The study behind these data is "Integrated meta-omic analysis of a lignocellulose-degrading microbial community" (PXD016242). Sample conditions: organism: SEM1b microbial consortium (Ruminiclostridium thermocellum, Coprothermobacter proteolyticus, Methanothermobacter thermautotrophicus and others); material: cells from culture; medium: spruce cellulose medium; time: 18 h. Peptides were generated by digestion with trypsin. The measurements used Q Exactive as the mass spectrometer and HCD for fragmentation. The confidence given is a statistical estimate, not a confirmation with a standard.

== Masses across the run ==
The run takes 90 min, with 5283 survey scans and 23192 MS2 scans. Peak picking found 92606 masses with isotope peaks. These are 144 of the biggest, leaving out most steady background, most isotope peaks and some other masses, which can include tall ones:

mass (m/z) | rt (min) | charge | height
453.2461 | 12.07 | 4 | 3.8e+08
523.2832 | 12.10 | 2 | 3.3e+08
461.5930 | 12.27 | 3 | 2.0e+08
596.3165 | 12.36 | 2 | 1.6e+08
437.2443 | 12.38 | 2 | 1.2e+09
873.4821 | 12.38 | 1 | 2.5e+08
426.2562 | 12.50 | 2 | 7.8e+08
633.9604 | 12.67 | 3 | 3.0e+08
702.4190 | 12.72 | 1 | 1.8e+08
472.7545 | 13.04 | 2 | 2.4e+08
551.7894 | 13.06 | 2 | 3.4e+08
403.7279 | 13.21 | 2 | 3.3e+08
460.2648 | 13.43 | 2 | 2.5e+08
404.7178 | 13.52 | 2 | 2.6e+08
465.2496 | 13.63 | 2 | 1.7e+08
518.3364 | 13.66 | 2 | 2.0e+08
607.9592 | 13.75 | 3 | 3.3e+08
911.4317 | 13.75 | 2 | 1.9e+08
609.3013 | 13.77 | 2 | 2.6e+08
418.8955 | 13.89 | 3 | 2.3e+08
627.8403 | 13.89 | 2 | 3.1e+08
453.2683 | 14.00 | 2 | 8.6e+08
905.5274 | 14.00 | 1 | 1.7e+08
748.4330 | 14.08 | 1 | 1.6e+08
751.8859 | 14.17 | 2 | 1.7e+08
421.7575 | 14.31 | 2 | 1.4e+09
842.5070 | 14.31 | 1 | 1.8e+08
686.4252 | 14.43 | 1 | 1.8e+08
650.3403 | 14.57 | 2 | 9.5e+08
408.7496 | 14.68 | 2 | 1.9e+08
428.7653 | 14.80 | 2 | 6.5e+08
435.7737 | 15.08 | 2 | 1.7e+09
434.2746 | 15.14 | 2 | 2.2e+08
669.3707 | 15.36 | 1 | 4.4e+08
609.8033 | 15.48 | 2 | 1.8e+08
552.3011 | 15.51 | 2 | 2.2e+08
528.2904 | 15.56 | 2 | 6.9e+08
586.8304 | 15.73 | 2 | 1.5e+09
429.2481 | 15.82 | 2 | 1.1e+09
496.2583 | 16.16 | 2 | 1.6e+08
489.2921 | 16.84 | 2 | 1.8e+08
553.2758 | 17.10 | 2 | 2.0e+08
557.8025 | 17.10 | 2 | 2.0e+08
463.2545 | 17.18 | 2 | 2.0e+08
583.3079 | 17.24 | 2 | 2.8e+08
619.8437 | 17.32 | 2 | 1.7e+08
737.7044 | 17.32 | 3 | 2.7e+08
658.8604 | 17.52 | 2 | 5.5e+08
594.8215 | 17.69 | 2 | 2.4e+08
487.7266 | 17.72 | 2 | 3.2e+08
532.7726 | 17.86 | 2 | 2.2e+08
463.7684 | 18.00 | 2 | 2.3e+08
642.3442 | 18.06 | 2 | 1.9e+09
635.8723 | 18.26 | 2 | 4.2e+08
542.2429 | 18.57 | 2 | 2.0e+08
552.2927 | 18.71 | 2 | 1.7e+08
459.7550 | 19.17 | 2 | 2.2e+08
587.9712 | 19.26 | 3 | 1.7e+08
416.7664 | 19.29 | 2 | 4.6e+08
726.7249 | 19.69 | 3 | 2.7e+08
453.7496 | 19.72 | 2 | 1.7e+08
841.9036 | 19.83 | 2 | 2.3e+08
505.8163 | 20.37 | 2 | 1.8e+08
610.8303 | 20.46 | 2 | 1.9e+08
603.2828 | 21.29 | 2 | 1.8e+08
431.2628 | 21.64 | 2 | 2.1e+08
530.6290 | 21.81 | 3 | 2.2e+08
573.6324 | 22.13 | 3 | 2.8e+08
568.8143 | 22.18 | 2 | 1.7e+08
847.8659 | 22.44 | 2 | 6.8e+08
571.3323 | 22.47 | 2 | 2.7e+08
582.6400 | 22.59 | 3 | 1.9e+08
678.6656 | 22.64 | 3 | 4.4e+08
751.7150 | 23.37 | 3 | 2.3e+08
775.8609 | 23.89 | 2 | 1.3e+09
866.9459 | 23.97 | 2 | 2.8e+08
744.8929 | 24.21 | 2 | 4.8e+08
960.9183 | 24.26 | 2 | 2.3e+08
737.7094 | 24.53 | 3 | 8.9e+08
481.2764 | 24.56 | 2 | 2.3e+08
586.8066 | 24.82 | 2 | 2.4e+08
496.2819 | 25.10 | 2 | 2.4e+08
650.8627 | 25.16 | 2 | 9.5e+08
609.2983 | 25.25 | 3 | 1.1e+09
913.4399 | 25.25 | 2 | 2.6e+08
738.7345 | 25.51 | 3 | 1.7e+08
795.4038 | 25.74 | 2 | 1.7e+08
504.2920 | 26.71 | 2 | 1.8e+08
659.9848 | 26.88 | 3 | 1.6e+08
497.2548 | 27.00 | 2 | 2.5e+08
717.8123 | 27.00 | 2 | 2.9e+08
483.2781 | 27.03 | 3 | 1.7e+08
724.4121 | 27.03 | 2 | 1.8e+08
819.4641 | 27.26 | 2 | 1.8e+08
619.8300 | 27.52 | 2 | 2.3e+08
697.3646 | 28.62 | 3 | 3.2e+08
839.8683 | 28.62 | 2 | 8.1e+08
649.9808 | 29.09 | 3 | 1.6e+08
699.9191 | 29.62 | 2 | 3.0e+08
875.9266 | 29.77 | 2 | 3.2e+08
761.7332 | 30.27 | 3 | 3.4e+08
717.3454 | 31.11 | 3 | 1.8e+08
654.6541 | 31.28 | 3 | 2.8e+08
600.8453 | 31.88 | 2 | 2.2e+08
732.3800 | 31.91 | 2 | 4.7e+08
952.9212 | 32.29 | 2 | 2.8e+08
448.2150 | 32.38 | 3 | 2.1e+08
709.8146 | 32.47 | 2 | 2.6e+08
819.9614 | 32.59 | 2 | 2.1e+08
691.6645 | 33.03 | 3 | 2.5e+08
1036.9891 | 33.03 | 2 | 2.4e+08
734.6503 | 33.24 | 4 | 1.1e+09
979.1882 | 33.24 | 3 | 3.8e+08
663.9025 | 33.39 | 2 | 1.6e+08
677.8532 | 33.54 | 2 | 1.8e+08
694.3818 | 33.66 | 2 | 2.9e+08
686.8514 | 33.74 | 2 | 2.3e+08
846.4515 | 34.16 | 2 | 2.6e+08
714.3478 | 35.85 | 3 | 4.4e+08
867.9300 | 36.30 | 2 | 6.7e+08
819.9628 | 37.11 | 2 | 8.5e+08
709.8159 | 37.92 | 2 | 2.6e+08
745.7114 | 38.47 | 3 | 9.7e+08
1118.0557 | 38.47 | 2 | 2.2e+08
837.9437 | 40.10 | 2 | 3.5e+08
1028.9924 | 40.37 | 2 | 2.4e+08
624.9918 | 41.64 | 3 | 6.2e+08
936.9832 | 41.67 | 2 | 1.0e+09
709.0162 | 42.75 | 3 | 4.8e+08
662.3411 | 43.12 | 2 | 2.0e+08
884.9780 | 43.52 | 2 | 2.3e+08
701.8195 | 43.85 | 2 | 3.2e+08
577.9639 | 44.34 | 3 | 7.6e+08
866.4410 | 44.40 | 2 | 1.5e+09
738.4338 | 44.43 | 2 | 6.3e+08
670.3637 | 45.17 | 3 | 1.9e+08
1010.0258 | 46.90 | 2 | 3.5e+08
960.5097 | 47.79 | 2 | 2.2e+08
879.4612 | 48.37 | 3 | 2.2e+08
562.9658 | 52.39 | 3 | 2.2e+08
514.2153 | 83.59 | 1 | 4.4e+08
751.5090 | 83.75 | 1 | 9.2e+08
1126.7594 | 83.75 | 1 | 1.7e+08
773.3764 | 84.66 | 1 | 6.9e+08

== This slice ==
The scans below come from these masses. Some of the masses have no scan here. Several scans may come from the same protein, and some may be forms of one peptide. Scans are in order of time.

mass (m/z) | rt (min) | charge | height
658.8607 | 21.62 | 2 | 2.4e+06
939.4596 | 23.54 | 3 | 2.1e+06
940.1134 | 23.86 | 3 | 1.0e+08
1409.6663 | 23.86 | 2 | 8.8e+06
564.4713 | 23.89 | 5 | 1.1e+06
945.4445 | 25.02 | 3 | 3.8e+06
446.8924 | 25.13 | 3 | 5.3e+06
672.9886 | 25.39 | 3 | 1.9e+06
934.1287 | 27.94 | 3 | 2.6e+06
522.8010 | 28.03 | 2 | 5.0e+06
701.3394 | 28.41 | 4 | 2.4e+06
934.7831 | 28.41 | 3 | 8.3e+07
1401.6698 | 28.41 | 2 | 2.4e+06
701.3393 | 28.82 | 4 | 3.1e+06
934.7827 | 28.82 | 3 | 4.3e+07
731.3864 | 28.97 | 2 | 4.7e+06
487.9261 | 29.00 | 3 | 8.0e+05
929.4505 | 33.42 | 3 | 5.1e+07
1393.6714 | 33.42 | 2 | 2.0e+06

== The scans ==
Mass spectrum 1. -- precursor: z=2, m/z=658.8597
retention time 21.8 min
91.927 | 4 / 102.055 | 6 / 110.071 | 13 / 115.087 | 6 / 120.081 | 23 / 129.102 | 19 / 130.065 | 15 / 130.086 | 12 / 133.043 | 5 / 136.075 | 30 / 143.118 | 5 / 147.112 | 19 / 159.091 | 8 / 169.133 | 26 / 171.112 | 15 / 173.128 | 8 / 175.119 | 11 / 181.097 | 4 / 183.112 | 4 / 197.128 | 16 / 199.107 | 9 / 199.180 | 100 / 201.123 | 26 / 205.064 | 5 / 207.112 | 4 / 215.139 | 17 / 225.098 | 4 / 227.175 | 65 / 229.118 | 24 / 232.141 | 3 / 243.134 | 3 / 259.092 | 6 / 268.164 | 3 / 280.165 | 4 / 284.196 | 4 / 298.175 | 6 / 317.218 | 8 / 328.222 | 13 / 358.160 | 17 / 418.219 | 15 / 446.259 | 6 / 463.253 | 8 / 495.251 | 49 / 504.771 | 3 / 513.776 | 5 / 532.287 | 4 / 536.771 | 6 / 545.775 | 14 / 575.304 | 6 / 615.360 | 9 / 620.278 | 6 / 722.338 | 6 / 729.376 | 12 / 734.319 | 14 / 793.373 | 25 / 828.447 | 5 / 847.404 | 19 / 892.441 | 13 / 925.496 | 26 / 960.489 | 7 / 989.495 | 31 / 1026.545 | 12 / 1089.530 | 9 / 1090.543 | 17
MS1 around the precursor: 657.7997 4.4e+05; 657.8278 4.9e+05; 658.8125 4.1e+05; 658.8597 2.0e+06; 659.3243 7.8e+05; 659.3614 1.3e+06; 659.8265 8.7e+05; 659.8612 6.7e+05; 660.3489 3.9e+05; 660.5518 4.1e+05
First choice: LITPVAM[Oxidation]EEGLK 99%
Source protein: Elongation factor Tu (tuf, A3DJ00, Acetivibrio thermocellus)
What each peak is:
  147.11 y1 +K
  317.22 y3 +GL
  446.26 y4 +E
  575.30 y5 +E
  722.34 y6 +M[Oxidation]
  793.37 y7 +A
  892.44 y8 +V
  989.50 y9 +P
  495.25 y9²⁺
  1090.54 y10 +T
  545.78 y10²⁺
  227.18 b2 +LI
  328.22 b3 +T
  129.10 y1-H2O
  130.09 y1-NH3
  729.38 y7-CH4SO
  828.45 y8-CH4SO
  925.50 y9-CH4SO
  463.25 y9-CH4SO²⁺
  1026.55 y10-CH4SO
  513.78 y10-CH4SO²⁺
  536.77 y10-H2O²⁺
  199.18 a2
  143.12 internal VA-CO
  169.13 internal PV-CO
  171.11 internal VA
  181.10 internal TP-H2O
  197.13 internal PV
  199.11 internal TP
  215.14 internal IT
  259.09 internal EE
  268.16 internal PVA
  280.17 internal TPV-H2O
  298.18 internal TPV
  102.06 immonium E

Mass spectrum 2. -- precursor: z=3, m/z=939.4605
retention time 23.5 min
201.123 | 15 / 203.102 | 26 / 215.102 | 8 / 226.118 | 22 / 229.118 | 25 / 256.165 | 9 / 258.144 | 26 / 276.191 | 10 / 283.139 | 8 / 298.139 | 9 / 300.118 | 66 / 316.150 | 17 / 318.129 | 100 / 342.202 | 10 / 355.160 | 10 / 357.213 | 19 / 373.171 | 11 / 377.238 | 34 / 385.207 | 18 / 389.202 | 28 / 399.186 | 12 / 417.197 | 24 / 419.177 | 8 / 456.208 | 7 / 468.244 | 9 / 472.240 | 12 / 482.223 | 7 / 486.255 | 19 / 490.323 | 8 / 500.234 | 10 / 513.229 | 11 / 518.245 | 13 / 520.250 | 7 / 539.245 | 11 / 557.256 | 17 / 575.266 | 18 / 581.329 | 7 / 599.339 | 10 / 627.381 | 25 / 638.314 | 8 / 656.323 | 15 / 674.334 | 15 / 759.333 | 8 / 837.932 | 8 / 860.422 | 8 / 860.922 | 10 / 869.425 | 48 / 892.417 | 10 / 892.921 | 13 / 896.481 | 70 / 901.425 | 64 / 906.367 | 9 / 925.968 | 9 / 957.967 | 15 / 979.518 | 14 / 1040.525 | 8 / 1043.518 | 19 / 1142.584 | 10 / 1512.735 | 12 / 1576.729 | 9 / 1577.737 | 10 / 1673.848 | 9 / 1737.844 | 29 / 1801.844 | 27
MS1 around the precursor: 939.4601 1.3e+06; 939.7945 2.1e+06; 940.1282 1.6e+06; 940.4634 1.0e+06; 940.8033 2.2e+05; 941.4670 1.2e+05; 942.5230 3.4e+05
First choice: none found

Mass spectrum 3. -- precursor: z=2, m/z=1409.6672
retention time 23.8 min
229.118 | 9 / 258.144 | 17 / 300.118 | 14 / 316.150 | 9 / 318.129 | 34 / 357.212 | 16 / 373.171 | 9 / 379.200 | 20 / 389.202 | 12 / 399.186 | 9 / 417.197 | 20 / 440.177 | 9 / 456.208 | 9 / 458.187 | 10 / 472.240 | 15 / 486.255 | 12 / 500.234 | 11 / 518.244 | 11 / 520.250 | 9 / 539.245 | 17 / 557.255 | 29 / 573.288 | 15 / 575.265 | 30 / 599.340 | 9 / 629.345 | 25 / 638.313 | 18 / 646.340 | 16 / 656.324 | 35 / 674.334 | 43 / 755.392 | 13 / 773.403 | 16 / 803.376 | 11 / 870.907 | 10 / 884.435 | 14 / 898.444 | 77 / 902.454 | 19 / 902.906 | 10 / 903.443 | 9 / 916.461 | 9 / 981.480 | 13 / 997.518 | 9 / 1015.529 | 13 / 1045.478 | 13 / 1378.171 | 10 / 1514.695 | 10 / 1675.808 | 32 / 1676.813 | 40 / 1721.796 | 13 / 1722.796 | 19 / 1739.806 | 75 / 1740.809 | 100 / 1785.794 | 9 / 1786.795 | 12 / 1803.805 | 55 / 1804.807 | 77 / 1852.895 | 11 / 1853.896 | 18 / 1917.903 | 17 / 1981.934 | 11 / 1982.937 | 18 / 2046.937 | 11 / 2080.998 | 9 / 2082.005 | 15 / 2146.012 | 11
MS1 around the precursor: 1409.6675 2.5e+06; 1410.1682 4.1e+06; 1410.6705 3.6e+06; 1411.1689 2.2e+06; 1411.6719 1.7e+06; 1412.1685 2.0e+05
First choice: TTDVTGVVELPQGTEM[Oxidation]VM[Oxidation]PGDHITMK 90%
Source protein: Elongation factor Tu (tuf, A3DJ00, Acetivibrio thermocellus)
What each peak is:
  379.20 y3 +TMK
  629.35 y5 +HI
  898.44 y8 +PGD
  1045.48 y9 +M[Oxidation]
  1803.81 y16
  318.13 b3 +TTD
  417.20 b4 +V
  518.24 b5 +T
  575.27 b6 +G
  674.33 b7 +V
  773.40 b8 +V
  1015.53 b10 +EL
  981.48 y9-CH4SO
  1514.70 y14-CH4SO
  1739.81 y16-CH4SO
  1785.79 y16-H2O
  1852.90 y17-CH4SO
  1981.93 y18-CH4SO
  2081.00 y19-CH4SO
  300.12 b3-H2O
  399.19 b4-H2O
  500.23 b5-H2O
  557.26 b6-H2O
  656.32 b7-H2O
  755.39 b8-H2O
  884.44 b9-H2O
  997.52 b10-H2O
  389.20 a4
  646.34 a7
  229.12 internal VE
  258.14 internal VTG
  316.15 internal TDV
  357.21 internal VTGV
  373.17 internal DVTG
  520.25 internal PGDHI
  1740.81 y16-CH4SO isotope
  1786.80 y16-H2O isotope
  1804.81 y16 isotope
  1853.90 y17-CH4SO isotope
  1982.94 y18-CH4SO isotope
  2082.01 y19-CH4SO isotope

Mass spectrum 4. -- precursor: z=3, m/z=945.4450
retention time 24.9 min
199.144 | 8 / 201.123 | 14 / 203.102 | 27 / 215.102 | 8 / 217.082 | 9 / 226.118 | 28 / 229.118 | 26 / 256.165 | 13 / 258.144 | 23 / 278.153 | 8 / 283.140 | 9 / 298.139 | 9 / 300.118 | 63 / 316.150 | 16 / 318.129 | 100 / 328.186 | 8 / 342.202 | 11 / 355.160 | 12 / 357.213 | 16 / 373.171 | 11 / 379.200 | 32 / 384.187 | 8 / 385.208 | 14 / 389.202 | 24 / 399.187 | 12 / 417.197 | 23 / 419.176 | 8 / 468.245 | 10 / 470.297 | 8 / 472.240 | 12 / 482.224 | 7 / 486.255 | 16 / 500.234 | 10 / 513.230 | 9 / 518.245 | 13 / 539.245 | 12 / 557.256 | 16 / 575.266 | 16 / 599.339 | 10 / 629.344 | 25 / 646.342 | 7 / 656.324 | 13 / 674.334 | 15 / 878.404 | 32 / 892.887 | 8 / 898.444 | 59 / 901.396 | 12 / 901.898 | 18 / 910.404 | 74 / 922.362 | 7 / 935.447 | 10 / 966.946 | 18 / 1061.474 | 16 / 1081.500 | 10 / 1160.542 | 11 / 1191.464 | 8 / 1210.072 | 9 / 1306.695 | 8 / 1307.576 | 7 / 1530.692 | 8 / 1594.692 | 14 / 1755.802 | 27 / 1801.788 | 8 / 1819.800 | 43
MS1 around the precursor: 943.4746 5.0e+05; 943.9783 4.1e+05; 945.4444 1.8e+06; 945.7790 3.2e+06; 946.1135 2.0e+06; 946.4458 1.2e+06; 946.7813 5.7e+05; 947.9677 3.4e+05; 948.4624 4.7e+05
Compared with scan 3, this peptide measures about 15.99 Da heavier. Shared peaks include that scan's b3, b4, b5, b6, b7, y3, y5 and y8. Shifted by that mass: scan 3's y9 to 1061.47, y16 to 1819.80.
First choice: TTDVTGVVELPQGTEM[Oxidation]VM[Dioxidation]PGDHITMK 90%
Source protein: Elongation factor Tu (tuf, A3DJ00, Acetivibrio thermocellus)
What each peak is:
  278.15 y2 +MK
  379.20 y3 +T
  629.34 y5 +HI
  898.44 y8 +PGD
  1061.47 y9 +M[Dioxidation]
  1160.54 y10 +V
  1307.58 y11 +M[Oxidation]
  1594.69 y14 +GTE
  1819.80 y16 +PQ
  910.40 y16²⁺
  966.95 y17²⁺ +L
  203.10 b2 +TT
  318.13 b3 +D
  417.20 b4 +V
  518.25 b5 +T
  575.27 b6 +G
  674.33 b7 +V
  1530.69 y14-CH4SO
  1755.80 y16-CH4SO
  1801.79 y16-H2O
  878.40 y16-CH4SO²⁺
  901.40 y16-H2O²⁺
  901.90 y16-NH3²⁺
  300.12 b3-H2O
  399.19 b4-H2O
  500.23 b5-H2O
  557.26 b6-H2O
  656.32 b7-H2O
  389.20 a4
  646.34 a7
  199.14 internal VV
  201.12 internal VT
  215.10 internal DV
  217.08 internal TD
  226.12 internal PQ
  229.12 internal VE
  256.17 internal GVV
  258.14 internal VTG
  283.14 internal PQG
  298.14 internal TDV-H2O
  316.15 internal TDV
  328.19 internal VVE
  342.20 internal VEL
  357.21 internal VTGV
  373.17 internal DVTG
  384.19 internal PQGT
  385.21 internal GVVE
  468.25 internal ELPQ
  513.23 internal PQGTE

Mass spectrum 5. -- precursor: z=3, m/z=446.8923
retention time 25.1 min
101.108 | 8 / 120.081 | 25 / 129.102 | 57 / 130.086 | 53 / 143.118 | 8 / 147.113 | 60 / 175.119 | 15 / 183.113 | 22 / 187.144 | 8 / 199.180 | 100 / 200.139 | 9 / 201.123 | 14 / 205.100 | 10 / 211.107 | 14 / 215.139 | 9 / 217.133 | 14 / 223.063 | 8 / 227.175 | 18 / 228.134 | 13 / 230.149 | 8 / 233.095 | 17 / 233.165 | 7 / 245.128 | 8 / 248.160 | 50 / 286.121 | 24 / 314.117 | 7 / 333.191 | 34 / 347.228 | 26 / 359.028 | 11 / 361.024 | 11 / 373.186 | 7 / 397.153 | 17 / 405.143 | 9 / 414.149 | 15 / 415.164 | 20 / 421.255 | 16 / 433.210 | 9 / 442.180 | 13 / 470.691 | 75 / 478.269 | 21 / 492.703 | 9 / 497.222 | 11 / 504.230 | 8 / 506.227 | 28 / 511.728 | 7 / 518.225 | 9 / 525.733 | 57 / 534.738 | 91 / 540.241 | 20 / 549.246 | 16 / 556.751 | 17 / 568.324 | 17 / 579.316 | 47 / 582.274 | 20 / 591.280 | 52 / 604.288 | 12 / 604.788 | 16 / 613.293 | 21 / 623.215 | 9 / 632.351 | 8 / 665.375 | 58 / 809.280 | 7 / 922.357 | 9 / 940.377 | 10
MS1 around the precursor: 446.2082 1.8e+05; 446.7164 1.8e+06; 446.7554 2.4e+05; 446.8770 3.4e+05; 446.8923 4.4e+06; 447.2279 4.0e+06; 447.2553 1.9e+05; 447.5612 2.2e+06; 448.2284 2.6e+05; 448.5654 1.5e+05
First choice: LITPVAMEEGLK plus a calcium ion in place of two protons (+37.947 Da), site not determined 40%
Source protein: Elongation factor Tu (tuf, A3DJ00, Acetivibrio thermocellus), if the peptide is right
What each peak is:
  147.11 y1 +K
  506.23 y9²⁺
  556.75 y10²⁺ +T
  613.29 y11²⁺ +I
  227.18 b2 +LI
  129.10 y1-H2O
  130.09 y1-NH3
  497.22 y9-H2O²⁺
  604.29 y11-H2O²⁺
  199.18 a2
  101.11 immonium K
  604.79 y11-H2O²⁺ isotope

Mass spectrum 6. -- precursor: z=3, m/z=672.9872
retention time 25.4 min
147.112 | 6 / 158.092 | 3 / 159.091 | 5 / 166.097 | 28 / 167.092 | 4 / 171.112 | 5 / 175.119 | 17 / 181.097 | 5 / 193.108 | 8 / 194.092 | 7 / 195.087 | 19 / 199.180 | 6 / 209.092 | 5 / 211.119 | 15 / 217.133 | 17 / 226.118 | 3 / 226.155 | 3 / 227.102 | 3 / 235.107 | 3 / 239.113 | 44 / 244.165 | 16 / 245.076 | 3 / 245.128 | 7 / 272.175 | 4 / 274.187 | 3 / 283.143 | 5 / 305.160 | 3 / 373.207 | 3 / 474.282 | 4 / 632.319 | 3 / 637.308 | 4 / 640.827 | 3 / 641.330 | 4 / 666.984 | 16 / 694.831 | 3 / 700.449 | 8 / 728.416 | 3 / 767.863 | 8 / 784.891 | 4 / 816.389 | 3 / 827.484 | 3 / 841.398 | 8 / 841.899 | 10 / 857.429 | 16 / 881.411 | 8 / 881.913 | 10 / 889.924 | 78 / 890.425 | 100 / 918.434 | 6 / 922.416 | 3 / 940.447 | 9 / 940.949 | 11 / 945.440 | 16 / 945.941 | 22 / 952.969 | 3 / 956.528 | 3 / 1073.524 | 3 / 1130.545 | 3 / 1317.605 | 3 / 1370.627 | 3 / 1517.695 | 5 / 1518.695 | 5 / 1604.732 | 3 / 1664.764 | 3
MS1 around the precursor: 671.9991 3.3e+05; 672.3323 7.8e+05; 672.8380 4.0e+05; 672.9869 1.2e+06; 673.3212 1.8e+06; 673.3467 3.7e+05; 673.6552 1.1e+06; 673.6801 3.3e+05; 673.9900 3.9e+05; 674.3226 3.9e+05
First choice: HTPFFNN[Ammonia-loss]YRPQFYFR 70%
Source protein: Elongation factor Tu (tuf, A3DJ00, Acetivibrio thermocellus), if the peptide is right
What each peak is:
  175.12 y1 +R
  632.32 y4 +FYF
  857.43 y6 +PQ
  637.31 y9²⁺ +N[Ammonia-loss]YR
  767.86 y11²⁺ +FN
  841.40 y12²⁺ +F
  889.92 y13²⁺ +P
  940.45 y14²⁺ +T
  239.11 b2 +HT
  158.09 y1-NH3
  305.16 y2-NH3
  1370.63 y10-NH3
  1517.70 y11-NH3
  1664.76 y12-NH3
  881.41 y13-NH3²⁺
  211.12 a2
  666.98 precursor-H2O³⁺
  841.90 y12²⁺ isotope
  881.91 y13-NH3²⁺ isotope
  890.43 y13²⁺ isotope
  940.95 y14²⁺ isotope
  1518.70 y11-NH3 isotope

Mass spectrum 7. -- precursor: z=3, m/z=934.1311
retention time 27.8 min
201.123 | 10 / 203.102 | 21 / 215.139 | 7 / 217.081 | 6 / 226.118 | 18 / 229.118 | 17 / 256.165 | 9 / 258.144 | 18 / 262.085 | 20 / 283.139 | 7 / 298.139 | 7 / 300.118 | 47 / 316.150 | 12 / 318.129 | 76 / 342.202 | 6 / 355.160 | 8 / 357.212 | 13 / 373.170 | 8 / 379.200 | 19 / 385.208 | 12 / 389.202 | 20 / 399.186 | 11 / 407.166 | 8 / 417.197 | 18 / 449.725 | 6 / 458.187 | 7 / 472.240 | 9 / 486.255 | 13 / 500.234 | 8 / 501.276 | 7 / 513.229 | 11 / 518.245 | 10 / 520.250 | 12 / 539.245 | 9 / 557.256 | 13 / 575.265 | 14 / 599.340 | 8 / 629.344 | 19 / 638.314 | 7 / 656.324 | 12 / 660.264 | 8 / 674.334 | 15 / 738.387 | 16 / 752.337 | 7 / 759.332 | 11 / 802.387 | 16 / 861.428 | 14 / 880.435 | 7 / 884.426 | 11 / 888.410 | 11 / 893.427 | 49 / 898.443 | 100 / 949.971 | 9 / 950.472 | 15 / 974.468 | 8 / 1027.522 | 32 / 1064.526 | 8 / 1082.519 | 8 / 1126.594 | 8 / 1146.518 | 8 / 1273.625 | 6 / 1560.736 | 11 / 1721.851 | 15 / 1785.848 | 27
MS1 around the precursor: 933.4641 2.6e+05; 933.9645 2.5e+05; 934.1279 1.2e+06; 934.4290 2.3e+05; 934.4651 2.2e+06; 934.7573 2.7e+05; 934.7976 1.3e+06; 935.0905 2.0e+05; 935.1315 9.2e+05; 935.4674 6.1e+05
First choice: no confident match

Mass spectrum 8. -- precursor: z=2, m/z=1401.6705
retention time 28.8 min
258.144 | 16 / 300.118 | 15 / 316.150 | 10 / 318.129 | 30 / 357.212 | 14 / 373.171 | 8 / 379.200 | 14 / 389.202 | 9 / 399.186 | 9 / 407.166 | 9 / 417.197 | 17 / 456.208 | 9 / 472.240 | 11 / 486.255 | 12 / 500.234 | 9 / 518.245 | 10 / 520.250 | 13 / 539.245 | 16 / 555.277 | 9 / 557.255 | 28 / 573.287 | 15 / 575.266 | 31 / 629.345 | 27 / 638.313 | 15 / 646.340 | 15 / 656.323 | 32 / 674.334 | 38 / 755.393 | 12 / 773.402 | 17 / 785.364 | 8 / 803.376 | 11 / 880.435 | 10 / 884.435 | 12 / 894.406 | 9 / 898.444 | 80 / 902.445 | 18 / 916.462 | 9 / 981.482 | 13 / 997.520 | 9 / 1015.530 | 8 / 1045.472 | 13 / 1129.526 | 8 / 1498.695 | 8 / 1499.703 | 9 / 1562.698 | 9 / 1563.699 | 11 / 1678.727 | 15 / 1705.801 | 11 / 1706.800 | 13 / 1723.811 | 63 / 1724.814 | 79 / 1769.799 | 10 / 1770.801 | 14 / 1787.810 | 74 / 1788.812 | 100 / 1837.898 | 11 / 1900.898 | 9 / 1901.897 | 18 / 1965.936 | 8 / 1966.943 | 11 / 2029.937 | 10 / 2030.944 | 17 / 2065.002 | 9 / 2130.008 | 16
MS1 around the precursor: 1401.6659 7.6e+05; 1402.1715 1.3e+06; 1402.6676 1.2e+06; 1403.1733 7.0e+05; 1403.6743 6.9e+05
Compared with scan 3, the neutral mass is about 15.99 Da lighter. Shared peaks include scan 3's b6, b7, b8, b10, y3, y5, y8 and y9. Shifted by that mass: that scan's y16 to 1787.81.
First choice: TTDVTGVVELPQGTEMVM[Oxidation]PGDHITMK 90%; or TTDVTGVVELPQGTEM[Oxidation]VMPGDHITMK 5%
Same sequence; the site is what is uncertain.
Source protein: Elongation factor Tu (tuf, A3DJ00, Acetivibrio thermocellus)
What each peak is (best match):
  379.20 y3 +TMK
  629.35 y5 +HI
  898.44 y8 +PGD
  1045.47 y9 +M[Oxidation]
  1562.70 y14
  1787.81 y16 +PQ
  894.41 y16²⁺
  1900.90 y17 +L
  2029.94 y18 +E
  318.13 b3 +TTD
  417.20 b4 +V
  518.25 b5 +T
  575.27 b6 +G
  674.33 b7 +V
  773.40 b8 +V
  902.45 b9 +E
  1015.53 b10 +L
  880.44 y8-H2O
  981.48 y9-CH4SO
  1498.70 y14-CH4SO
  1723.81 y16-CH4SO
  1769.80 y16-H2O
  1965.94 y18-CH4SO
  2065.00 y19-CH4SO
  300.12 b3-H2O
  399.19 b4-H2O
  500.23 b5-H2O
  557.26 b6-H2O
  656.32 b7-H2O
  755.39 b8-H2O
  884.44 b9-H2O
  997.52 b10-H2O
  389.20 a4
  646.34 a7
  258.14 internal VTG
  316.15 internal TDV
  357.21 internal VTGV
  373.17 internal DVTG
  407.17 internal PGDH
  520.25 internal PGDHI
  1499.70 y14-CH4SO isotope
  1563.70 y14 isotope
  1724.81 y16-CH4SO isotope
  1770.80 y16-H2O isotope
  1788.81 y16 isotope
  1901.90 y17 isotope
  1966.94 y18-CH4SO isotope
  2030.94 y18 isotope

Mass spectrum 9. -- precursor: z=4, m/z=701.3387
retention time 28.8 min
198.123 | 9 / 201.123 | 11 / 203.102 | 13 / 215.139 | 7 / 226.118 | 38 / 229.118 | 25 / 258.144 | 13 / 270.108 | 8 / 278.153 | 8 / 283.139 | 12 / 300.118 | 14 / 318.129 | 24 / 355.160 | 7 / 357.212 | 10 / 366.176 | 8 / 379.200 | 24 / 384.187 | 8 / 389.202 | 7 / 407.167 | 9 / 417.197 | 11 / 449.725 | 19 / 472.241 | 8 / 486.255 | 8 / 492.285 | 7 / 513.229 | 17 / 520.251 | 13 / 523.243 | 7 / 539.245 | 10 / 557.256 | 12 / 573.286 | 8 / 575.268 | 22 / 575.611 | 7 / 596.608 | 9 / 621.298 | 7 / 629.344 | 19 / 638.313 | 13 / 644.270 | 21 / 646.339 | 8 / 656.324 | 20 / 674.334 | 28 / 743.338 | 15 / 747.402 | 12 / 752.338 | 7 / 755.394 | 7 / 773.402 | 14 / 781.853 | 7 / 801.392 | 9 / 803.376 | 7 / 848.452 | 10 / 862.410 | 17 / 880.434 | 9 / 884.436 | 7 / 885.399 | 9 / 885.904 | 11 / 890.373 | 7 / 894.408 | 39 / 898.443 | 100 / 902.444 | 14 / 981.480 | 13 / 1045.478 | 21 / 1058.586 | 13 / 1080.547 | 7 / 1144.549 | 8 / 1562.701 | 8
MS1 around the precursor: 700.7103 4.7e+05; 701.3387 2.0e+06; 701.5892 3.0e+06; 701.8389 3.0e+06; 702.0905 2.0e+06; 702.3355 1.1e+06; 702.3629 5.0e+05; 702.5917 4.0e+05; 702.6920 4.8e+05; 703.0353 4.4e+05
Same neutral mass as scan 8, in a different charge state and at about the same time. Recurring here: scan 8's b8, b9, y3, y5, y8, y9, y14 and y16²⁺.
First choice: TTDVTGVVELPQGTEMVM[Oxidation]PGDHITMK 99%
Source protein: Elongation factor Tu (tuf, A3DJ00, Acetivibrio thermocellus)
What each peak is:
  278.15 y2 +MK
  379.20 y3 +T
  492.29 y4 +I
  629.34 y5 +H
  801.39 y7 +GD
  898.44 y8 +P
  449.73 y8²⁺
  1045.48 y9 +M[Oxidation]
  523.24 y9²⁺
  1144.55 y10 +V
  1562.70 y14
  781.85 y14²⁺
  894.41 y16²⁺ +PQ
  596.61 y16³⁺
  203.10 b2 +TT
  318.13 b3 +D
  417.20 b4 +V
  575.27 b6 +TG
  674.33 b7 +V
  773.40 b8 +V
  902.44 b9 +E
  880.43 y8-H2O
  981.48 y9-CH4SO
  1080.55 y10-CH4SO
  862.41 y16-CH4SO²⁺
  885.40 y16-H2O²⁺
  885.90 y16-NH3²⁺
  300.12 b3-H2O
  557.26 b6-H2O
  656.32 b7-H2O
  755.39 b8-H2O
  884.44 b9-H2O
  389.20 a4
  646.34 a7
  198.12 internal PQ-CO
  201.12 internal VT
  215.14 internal IT
  226.12 internal PQ
  229.12 internal VE
  258.14 internal VTG
  270.11 internal PGD
  283.14 internal PQG
  357.21 internal VTGV
  366.18 internal DHI
  384.19 internal PQGT
  407.17 internal PGDH
  513.23 internal PQGTE
  520.25 internal PGDHI
  621.30 internal PGDHIT
  644.27 internal PQGTEM

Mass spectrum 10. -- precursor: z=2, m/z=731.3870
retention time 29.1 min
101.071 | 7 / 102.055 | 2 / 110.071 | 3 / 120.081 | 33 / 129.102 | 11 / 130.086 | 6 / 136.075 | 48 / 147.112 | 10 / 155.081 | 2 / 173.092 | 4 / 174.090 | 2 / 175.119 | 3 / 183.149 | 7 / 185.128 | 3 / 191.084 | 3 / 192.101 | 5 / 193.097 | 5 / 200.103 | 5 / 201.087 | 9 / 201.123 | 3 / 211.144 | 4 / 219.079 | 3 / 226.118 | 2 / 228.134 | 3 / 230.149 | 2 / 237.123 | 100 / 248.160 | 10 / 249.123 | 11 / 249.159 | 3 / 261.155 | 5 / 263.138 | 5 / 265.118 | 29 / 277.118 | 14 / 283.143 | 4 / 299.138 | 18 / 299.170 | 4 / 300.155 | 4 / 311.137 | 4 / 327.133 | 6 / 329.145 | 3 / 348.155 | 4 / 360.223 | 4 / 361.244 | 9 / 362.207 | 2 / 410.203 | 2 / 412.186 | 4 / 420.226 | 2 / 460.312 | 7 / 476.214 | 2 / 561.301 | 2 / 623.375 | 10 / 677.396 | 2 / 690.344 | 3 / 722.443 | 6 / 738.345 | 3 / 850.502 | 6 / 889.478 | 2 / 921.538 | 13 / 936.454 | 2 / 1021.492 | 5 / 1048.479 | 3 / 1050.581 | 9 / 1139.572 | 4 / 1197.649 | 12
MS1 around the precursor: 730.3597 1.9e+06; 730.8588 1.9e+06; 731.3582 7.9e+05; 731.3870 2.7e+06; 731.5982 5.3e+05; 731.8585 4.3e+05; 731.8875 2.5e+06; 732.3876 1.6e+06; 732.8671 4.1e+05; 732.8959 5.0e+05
First choice: TYFEAQVYVLTK 99%
Source protein: Elongation factor Tu (tuf, A3DJ00, Acetivibrio thermocellus)
What each peak is:
  147.11 y1 +K
  248.16 y2 +T
  361.24 y3 +L
  460.31 y4 +V
  623.38 y5 +Y
  722.44 y6 +V
  850.50 y7 +Q
  921.54 y8 +A
  1050.58 y9 +E
  1197.65 y10 +F
  265.12 b2 +TY
  412.19 b3 +F
  129.10 y1-H2O
  130.09 y1-NH3
  230.15 y2-H2O
  237.12 a2
  173.09 internal EA-CO
  200.10 internal AQ
  201.09 internal EA
  228.13 internal QV
  249.12 internal FE-CO
  263.14 internal VY
  277.12 internal FE
  283.14 internal YF-CO
  299.17 internal AQV
  311.14 internal YF
  329.15 internal EAQ
  348.16 internal FEA
  362.21 internal VYV
  476.21 internal FEAQ
  101.07 immonium Q
  102.06 immonium E
  120.08 immonium F
  136.08 immonium Y

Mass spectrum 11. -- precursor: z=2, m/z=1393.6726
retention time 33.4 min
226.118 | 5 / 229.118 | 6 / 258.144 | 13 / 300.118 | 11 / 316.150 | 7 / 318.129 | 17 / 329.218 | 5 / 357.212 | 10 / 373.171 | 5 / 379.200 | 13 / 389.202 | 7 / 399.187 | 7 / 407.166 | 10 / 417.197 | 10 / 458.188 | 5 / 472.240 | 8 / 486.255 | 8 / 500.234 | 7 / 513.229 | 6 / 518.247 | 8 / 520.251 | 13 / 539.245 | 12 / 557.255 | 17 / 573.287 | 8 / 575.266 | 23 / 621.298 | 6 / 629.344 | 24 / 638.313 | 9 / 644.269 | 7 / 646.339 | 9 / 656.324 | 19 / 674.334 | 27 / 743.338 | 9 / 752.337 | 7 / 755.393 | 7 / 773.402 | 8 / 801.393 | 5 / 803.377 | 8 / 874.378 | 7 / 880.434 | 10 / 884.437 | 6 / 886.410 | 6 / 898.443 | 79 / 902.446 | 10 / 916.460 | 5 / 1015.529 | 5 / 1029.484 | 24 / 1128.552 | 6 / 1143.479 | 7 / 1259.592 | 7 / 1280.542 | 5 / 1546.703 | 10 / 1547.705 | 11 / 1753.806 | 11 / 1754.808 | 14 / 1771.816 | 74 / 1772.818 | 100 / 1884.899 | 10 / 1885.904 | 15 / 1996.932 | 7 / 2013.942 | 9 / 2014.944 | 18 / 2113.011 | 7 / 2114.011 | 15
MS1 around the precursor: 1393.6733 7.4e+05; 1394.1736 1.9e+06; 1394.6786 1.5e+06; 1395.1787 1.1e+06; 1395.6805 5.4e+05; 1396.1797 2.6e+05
Against scan 9, this peptide measures about 16.00 Da lighter. Shared peaks include that scan's b6, b7, b8, b9, y3, y5, y7 and y8. Shifted by that mass, divided by the ion's charge: scan 9's y9 to 1029.48, y10 to 1128.55, y14 to 1546.70, y16²⁺ to 886.41.
First choice: TTDVTGVVELPQGTEMVMPGDHITMK 99%
Source protein: Elongation factor Tu (tuf, A3DJ00, Acetivibrio thermocellus)
What each peak is:
  379.20 y3 +TMK
  629.34 y5 +HI
  801.39 y7 +GD
  898.44 y8 +P
  1029.48 y9 +M
  1128.55 y10 +V
  1259.59 y11 +M
  1546.70 y14 +GTE
  1771.82 y16 +PQ
  886.41 y16²⁺
  1884.90 y17 +L
  2013.94 y18 +E
  2113.01 y19 +V
  318.13 b3 +TTD
  417.20 b4 +V
  518.25 b5 +T
  575.27 b6 +G
  674.33 b7 +V
  773.40 b8 +V
  902.45 b9 +E
  1015.53 b10 +L
  880.43 y8-H2O
  1753.81 y16-H2O
  1996.93 y18-NH3
  300.12 b3-H2O
  399.19 b4-H2O
  500.23 b5-H2O
  557.26 b6-H2O
  656.32 b7-H2O
  755.39 b8-H2O
  884.44 b9-H2O
  389.20 a4
  646.34 a7
  226.12 internal PQ
  229.12 internal VE
  258.14 internal VTG
  316.15 internal TDV
  357.21 internal VTGV
  373.17 internal DVTG
  407.17 internal PGDH
  513.23 internal PQGTE
  520.25 internal PGDHI
  621.30 internal PGDHIT
  644.27 internal PQGTEM
  1547.71 y14 isotope
  1754.81 y16-H2O isotope
  1772.82 y16 isotope
  1885.90 y17 isotope
  2014.94 y18 isotope
  2114.01 y19 isotope

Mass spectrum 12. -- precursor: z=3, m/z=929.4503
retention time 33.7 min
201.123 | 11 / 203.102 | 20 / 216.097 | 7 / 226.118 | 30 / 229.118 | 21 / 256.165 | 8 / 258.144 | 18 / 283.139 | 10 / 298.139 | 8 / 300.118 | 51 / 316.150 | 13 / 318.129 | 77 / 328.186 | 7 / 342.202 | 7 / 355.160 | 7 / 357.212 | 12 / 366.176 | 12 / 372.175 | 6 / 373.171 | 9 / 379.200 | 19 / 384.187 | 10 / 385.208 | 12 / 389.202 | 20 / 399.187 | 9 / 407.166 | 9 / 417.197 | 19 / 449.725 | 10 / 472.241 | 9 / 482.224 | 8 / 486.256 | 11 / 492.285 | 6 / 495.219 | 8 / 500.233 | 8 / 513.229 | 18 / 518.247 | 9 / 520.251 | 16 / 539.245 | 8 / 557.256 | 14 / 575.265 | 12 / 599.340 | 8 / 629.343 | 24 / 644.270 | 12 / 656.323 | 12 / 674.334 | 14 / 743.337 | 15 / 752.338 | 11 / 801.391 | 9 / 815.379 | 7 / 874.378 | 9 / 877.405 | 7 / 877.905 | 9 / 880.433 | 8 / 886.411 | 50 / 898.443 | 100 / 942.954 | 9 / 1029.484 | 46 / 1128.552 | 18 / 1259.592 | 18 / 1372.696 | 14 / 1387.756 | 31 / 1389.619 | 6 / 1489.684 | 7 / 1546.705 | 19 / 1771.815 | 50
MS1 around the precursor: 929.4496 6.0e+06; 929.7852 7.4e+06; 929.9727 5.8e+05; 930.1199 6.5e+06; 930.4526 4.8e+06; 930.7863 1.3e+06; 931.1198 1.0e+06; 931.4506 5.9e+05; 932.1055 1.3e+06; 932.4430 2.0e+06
Same neutral mass as scan 11, at another charge and at about the same time. Recurring here: that scan's y7, y8, y9, y10, y11, y14, y16 and y16²⁺.
First choice: TTDVTGVVELPQGTEMVMPGDHITMK 99%
Source protein: Elongation factor Tu (tuf, A3DJ00, Acetivibrio thermocellus)
What each peak is:
  379.20 y3 +TMK
  492.29 y4 +I
  629.34 y5 +H
  801.39 y7 +GD
  898.44 y8 +P
  449.73 y8²⁺
  1029.48 y9 +M
  1128.55 y10 +V
  1259.59 y11 +M
  1489.68 y13 +TE
  1546.71 y14 +G
  1771.82 y16 +PQ
  886.41 y16²⁺
  942.95 y17²⁺ +L
  203.10 b2 +TT
  318.13 b3 +D
  417.20 b4 +V
  518.25 b5 +T
  575.27 b6 +G
  674.33 b7 +V
  880.43 y8-H2O
  877.41 y16-H2O²⁺
  877.91 y16-NH3²⁺
  300.12 b3-H2O
  399.19 b4-H2O
  500.23 b5-H2O
  557.26 b6-H2O
  656.32 b7-H2O
  389.20 a4
  201.12 internal VT
  226.12 internal PQ
  229.12 internal VE
  256.17 internal GVV
  258.14 internal VTG
  283.14 internal PQG
  298.14 internal TDV-H2O
  316.15 internal TDV
  328.19 internal VVE
  342.20 internal VEL
  357.21 internal VTGV
  366.18 internal DHI
  373.17 internal DVTG
  384.19 internal PQGT
  385.21 internal GVVE
  407.17 internal PGDH
  513.23 internal PQGTE
  520.25 internal PGDHI
  644.27 internal PQGTEM

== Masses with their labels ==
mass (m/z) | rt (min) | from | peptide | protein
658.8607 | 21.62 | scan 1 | LITPVAM[Oxidation]EEGLK | tuf
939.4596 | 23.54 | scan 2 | unlabelled | -
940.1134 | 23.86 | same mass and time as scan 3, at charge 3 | TTDVTGVVELPQGTEM[Oxidation]VM[Oxidation]PGDHITMK | tuf
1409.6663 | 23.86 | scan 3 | TTDVTGVVELPQGTEM[Oxidation]VM[Oxidation]PGDHITMK | tuf
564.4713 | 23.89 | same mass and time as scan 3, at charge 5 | TTDVTGVVELPQGTEM[Oxidation]VM[Oxidation]PGDHITMK | tuf
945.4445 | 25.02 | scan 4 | TTDVTGVVELPQGTEM[Oxidation]VM[Dioxidation]PGDHITMK | tuf
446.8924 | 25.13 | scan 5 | LITPVAMEEGLK plus a calcium ion in place of two protons (+37.947 Da), site not determined (only a guess) | tuf, if the peptide is right
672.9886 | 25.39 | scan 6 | HTPFFNN[Ammonia-loss]YRPQFYFR (uncertain) | tuf, if the peptide is right
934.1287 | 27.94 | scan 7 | unlabelled | -
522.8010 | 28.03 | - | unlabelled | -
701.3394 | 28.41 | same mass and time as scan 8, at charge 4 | TTDVTGVVELPQGTEMVM[Oxidation]PGDHITMK (site uncertain) | tuf
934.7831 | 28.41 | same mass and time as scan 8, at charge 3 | TTDVTGVVELPQGTEMVM[Oxidation]PGDHITMK (site uncertain) | tuf
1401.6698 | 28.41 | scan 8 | TTDVTGVVELPQGTEMVM[Oxidation]PGDHITMK (site uncertain) | tuf
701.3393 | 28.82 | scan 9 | TTDVTGVVELPQGTEMVM[Oxidation]PGDHITMK | tuf
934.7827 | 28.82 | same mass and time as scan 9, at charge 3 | TTDVTGVVELPQGTEMVM[Oxidation]PGDHITMK | tuf
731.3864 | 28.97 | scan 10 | TYFEAQVYVLTK | tuf
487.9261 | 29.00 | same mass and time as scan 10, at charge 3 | TYFEAQVYVLTK | tuf
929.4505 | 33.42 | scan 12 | TTDVTGVVELPQGTEMVMPGDHITMK | tuf
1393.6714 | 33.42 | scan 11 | TTDVTGVVELPQGTEMVMPGDHITMK | tuf

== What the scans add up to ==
- Scans 1, 3, 4, 8, 9, 10, 11 and 12: 3 peptides of Elongation factor Tu (tuf, A3DJ00, Acetivibrio thermocellus). These scans cover residues 309-320, 341-366 and 369-380 of its 400 residues. Scans 5 and 6 may belong here too.